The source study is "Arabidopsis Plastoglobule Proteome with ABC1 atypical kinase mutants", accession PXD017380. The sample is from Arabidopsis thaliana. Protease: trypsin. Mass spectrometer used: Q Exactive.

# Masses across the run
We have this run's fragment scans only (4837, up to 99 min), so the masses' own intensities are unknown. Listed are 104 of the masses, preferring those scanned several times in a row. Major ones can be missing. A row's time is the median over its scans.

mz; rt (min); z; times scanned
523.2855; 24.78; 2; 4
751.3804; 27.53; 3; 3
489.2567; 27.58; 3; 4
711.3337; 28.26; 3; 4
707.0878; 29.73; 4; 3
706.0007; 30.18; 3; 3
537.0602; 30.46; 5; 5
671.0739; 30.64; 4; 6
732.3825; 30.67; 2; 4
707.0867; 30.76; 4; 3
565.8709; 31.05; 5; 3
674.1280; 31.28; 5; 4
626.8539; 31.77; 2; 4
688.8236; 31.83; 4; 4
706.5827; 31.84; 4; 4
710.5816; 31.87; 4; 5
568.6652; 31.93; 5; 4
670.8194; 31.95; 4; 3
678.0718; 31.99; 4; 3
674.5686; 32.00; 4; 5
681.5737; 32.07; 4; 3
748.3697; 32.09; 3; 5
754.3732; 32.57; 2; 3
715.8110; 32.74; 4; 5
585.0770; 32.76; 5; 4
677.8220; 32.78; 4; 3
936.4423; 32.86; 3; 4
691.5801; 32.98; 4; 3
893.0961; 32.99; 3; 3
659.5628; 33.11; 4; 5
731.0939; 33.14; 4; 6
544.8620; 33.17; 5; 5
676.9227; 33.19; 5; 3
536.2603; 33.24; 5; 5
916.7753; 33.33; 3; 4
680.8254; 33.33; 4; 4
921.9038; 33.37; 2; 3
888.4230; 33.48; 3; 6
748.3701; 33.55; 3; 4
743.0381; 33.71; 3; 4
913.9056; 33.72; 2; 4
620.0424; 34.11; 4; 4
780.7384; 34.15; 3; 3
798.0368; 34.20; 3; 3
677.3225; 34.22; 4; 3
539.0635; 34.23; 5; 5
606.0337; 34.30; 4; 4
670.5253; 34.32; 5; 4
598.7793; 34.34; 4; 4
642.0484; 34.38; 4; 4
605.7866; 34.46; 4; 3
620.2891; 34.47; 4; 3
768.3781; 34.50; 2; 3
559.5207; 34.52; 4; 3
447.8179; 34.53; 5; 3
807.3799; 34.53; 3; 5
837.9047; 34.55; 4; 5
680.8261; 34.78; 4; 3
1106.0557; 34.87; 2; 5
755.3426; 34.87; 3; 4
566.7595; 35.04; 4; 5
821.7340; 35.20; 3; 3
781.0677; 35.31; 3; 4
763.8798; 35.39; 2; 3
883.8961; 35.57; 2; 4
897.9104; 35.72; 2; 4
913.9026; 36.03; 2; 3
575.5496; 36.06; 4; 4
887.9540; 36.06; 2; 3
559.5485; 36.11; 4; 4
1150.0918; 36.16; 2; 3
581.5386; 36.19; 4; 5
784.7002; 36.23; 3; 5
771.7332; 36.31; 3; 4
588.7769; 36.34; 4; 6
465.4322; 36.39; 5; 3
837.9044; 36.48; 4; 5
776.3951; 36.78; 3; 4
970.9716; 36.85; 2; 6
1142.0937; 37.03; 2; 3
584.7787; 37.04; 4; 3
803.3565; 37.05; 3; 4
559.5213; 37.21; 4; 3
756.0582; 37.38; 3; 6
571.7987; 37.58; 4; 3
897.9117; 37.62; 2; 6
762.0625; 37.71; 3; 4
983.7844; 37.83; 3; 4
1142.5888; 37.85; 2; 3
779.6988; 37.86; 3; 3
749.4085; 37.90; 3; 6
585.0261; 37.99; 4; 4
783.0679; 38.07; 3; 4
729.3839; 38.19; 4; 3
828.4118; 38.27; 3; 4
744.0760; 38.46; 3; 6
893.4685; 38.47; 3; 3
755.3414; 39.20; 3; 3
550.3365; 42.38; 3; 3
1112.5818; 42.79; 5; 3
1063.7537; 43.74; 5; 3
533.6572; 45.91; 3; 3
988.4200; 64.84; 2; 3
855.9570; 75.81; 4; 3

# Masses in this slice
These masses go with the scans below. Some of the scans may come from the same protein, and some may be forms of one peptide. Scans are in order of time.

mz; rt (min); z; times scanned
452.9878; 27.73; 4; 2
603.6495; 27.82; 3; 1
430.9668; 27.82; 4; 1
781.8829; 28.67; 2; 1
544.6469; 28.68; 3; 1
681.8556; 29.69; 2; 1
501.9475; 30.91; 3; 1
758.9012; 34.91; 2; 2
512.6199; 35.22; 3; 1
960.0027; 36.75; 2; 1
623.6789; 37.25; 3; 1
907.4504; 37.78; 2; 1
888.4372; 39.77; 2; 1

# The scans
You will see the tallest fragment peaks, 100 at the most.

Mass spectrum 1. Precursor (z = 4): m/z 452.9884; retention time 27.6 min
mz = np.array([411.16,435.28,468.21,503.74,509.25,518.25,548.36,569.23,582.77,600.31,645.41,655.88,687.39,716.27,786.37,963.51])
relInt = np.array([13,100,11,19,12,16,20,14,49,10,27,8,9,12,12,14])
Assignments: 411.16 is b4, 435.28 is y3, 468.21 is int PPGSE, 509.25 is b11-H2O 2+, 518.25 is b11 2+, 548.36 is y4, 569.23 is b6, 582.77 is b12 2+, 645.41 is y5
Candidate: ASHDSAKPPGSEPILFR, fairly confident, 90%
Source protein: Stromal processing peptidase, chloroplastic (SPP, Q9FIH8)

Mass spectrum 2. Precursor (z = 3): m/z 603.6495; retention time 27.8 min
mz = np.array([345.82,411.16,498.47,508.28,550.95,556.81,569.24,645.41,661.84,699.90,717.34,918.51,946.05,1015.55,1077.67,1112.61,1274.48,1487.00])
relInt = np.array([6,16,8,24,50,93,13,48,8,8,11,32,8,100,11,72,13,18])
Same neutral mass as scan 1, at another charge and at about the same time. Recurring here: that scan's b4, b6 and y5.
Assignments: 411.16 is b4, 508.28 is y9 2+, 556.81 is y10 2+, 569.24 is b6, 645.41 is y5, 699.90 is y13 2+, 918.51 is y8, 1015.55 is y9, 1112.61 is y10
Candidate: ASHDSAKPPGSEPILFR, fairly confident, 90%
Source protein: Stromal processing peptidase, chloroplastic (SPP, Q9FIH8)

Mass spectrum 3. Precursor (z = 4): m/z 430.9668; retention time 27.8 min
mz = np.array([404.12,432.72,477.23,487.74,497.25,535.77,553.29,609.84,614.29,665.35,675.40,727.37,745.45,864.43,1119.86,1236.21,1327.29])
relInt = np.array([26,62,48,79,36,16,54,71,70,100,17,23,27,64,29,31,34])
Assignments: 404.12 is int DC(cam)Q, 432.72 is y7 2+, 477.23 is y4, 487.74 is y8-H2O 2+, 553.29 is y9 2+, 609.84 is y10 2+, 614.29 is y5, 665.35 is y11-NH3 2+, 727.37 is y6, 864.43 is y7
Candidate: VDC(cam)QLLQHLHSENK, fairly confident, 90%
Source protein: Stromal processing peptidase, chloroplastic (SPP, Q9FIH8)

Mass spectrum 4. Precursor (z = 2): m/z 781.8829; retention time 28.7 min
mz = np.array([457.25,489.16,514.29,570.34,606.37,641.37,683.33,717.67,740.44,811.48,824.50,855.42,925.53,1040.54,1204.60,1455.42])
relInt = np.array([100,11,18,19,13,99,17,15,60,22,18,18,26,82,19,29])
Assignments: 457.25 is y5, 570.34 is y6, 641.37 is y7, 740.44 is y8, 811.48 is y9, 925.53 is y10, 1040.54 is y11
Candidate: GGSTGYDNAVALPAGGR, fairly confident, 90%
Source protein: Oxygen-evolving enhancer protein 1-1, chloroplastic (PSBO1, P23321) (or a close relative)

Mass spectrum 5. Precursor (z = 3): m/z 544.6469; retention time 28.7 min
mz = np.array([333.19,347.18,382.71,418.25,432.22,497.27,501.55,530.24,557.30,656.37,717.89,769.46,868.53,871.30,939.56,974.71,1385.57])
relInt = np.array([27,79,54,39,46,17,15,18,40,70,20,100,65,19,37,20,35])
Assignments: 382.71 is b7 2+, 557.30 is y5, 656.37 is y6, 769.46 is y7, 868.53 is y8, 939.56 is y9
Candidate: KQEGLHAVIVEVGPR, fairly confident, 90%
Source protein: Probable phosphoribosylformylglycinamidine synthase, chloroplastic/mitochondrial (At1g74260, Q9M8D3)

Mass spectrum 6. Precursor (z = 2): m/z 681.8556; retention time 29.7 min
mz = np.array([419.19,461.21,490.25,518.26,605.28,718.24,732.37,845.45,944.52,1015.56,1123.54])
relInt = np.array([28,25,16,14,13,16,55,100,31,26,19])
Assignments: 419.19 is b4, 461.21 is y5, 518.26 is b5, 732.37 is y8, 845.45 is y9, 944.52 is y10, 1015.56 is y11
Candidate: LSM(ox)AVIGTIN(deam)GGGR, leaning, 80%
Source protein: Probable phosphoribosylformylglycinamidine synthase, chloroplastic/mitochondrial (At1g74260, Q9M8D3), if the peptide is right

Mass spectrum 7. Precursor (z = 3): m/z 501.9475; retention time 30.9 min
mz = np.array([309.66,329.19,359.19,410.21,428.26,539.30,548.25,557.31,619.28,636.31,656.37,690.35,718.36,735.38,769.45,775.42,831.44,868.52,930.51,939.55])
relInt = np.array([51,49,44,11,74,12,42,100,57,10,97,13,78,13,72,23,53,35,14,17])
Compared with scan 5, the neutral mass is about 128.10 Da lighter. Shared peaks include that scan's y5, y6, y7, y8 and y9.
Assignments: 309.66 is b6-H2O 2+, 329.19 is y3, 359.19 is b7-H2O 2+, 410.21 is b4-H2O, 428.26 is y4, 539.30 is y5-H2O, 548.25 is b5-NH3, 557.31 is y5, 619.28 is b6-NH3, 636.31 is b6, 656.37 is y6, 718.36 is b7-NH3, 735.38 is b7, 769.45 is y7, 831.44 is b8-NH3, 868.52 is y8, 930.51 is b9-NH3, 939.55 is y9
Candidate: QEGLHAVIVEVGPR, confident, 99%
Source protein: Probable phosphoribosylformylglycinamidine synthase, chloroplastic/mitochondrial (At1g74260, Q9M8D3)

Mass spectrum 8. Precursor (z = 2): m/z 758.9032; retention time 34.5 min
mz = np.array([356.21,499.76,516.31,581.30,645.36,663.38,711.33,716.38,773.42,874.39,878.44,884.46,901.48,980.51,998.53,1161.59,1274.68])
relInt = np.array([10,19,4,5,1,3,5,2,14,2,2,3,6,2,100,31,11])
Assignments: 499.76 is y9 2+, 516.31 is y4, 581.30 is y10 2+, 645.36 is y5, 773.42 is y7, 884.46 is y8-NH3, 901.48 is y8, 980.51 is y9-H2O, 998.53 is y9, 1161.59 is y10, 1274.68 is y11
Candidate: EIIYPQGAEIDIR, confident, 99%
Source protein: Probable phosphoribosylformylglycinamidine synthase, chloroplastic/mitochondrial (At1g74260, Q9M8D3)

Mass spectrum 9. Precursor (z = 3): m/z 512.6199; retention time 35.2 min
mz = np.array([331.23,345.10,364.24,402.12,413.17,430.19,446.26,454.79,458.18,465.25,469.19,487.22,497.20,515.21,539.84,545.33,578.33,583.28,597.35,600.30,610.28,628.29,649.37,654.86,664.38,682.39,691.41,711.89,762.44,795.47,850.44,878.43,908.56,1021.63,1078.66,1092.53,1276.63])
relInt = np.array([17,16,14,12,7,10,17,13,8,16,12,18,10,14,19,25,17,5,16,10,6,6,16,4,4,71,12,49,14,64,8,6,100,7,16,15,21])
Assignments: 331.23 is y3, 345.10 is int GGDD, 364.24 is int LLH, 430.19 is a5, 446.26 is y4, 454.79 is y8 2+, 458.18 is b5, 497.20 is b6-H2O, 515.21 is b6, 539.84 is y10 2+, 545.33 is y5, 597.35 is y11 2+, 600.30 is a7, 610.28 is b7-H2O, 628.29 is b7, 654.86 is y12 2+, 664.38 is y6-H2O, 682.39 is y6, 711.89 is y14 2+, 795.47 is y7, 908.56 is y8, 1021.63 is y9, 1078.66 is y10
Candidate: LGGDDGILLHVDLAK, confident, 99%
Source protein: Probable phosphoribosylformylglycinamidine synthase, chloroplastic/mitochondrial (At1g74260, Q9M8D3)

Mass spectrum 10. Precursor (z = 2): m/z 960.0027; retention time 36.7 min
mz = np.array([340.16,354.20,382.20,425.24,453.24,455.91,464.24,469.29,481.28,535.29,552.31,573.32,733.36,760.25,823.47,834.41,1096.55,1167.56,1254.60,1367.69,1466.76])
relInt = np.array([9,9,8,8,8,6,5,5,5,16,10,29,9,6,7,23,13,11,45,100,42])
Assignments: 340.16 is b4, 453.24 is b5, 481.28 is int PGNLV, 535.29 is b6-NH3, 552.31 is b6, 573.32 is y5, 733.36 is y6, 823.47 is b9, 834.41 is y7, 1096.55 is y9, 1167.56 is y10, 1254.60 is y11, 1367.69 is y12, 1466.76 is y13
Candidate: APGNLVISAYVTC(cam)PDITK, confident, 99%
Source protein: Probable phosphoribosylformylglycinamidine synthase, chloroplastic/mitochondrial (At1g74260, Q9M8D3)

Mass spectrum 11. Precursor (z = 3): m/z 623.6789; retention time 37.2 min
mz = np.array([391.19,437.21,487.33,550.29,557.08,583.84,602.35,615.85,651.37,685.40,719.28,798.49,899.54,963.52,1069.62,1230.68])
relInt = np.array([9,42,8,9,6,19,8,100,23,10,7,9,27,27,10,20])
Assignments: 437.21 is b4-H2O, 487.33 is y4, 550.29 is b5-H2O, 583.84 is y11-CH4SO 2+, 615.85 is y11 2+, 651.37 is y12 2+, 685.40 is y6-CH4SO, 963.52 is y8, 1069.62 is y10-CH4SO, 1230.68 is y11
Candidate: EPLDIAPGITLM(ox)DALKR, fairly confident, 90%
Source protein: Probable phosphoribosylformylglycinamidine synthase, chloroplastic/mitochondrial (At1g74260, Q9M8D3)

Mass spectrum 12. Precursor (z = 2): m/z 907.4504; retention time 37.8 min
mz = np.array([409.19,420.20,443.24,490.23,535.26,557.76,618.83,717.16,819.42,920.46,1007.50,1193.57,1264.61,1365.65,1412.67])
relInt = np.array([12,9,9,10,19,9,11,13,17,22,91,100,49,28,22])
Assignments: 535.26 is y4, 819.42 is y7, 920.46 is y8, 1007.50 is y9, 1193.57 is y10, 1264.61 is y11, 1365.65 is y12
Candidate: LSFTTAWSTNAVSIC(cam)R, fairly confident, 90%
Source protein: Probable phosphoribosylformylglycinamidine synthase, chloroplastic/mitochondrial (At1g74260, Q9M8D3)

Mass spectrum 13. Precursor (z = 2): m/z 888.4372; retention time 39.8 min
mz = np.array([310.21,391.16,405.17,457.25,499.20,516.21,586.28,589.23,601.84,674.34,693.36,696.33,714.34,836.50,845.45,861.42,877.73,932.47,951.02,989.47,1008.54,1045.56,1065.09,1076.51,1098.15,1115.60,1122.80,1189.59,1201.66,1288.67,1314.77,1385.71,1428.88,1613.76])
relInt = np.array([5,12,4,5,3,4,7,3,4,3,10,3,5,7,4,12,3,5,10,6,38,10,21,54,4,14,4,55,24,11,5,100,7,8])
Assignments: 310.21 is int PVL, 391.16 is b3, 457.25 is y3, 586.28 is y4, 693.36 is y11 2+, 696.33 is y5-H2O, 714.34 is y5, 861.42 is y6, 989.47 is y7, 1076.51 is y8, 1189.59 is y9, 1288.67 is y10, 1385.71 is y11
Candidate: FNEPVLSQFQEFYK, confident, 99%
Source protein: Probable phosphoribosylformylglycinamidine synthase, chloroplastic/mitochondrial (At1g74260, Q9M8D3)

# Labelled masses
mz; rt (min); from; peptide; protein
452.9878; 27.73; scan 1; ASHDSAKPPGSEPILFR; SPP
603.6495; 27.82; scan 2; ASHDSAKPPGSEPILFR; SPP
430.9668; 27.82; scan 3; VDC(cam)QLLQHLHSENK; SPP
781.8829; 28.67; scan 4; GGSTGYDNAVALPAGGR; PSBO1 (or a close relative)
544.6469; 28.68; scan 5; KQEGLHAVIVEVGPR; At1g74260
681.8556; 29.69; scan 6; LSM(ox)AVIGTIN(deam)GGGR (uncertain); At1g74260, if the peptide is right
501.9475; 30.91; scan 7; QEGLHAVIVEVGPR; At1g74260
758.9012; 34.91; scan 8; EIIYPQGAEIDIR; At1g74260
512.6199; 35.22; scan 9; LGGDDGILLHVDLAK; At1g74260
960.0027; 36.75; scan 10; APGNLVISAYVTC(cam)PDITK; At1g74260
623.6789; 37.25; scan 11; EPLDIAPGITLM(ox)DALKR; At1g74260
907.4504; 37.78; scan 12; LSFTTAWSTNAVSIC(cam)R; At1g74260
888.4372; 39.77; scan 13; FNEPVLSQFQEFYK; At1g74260

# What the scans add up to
- Scans 1, 2 and 3: 2 peptides of Stromal processing peptidase, chloroplastic (SPP, Q9FIH8). These scans cover residues 332-345 and 973-989 of its 1265 residues.
- Scans 5, 7, 8, 9, 10, 11, 12 and 13: 8 peptides of Probable phosphoribosylformylglycinamidine synthase, chloroplastic/mitochondrial (At1g74260, Q9M8D3). These scans cover residues 164-194, 612-624, 731-747, 899-916, 924-938 and 1212-1225 of its 1407 residues. Scan 6 may belong here too.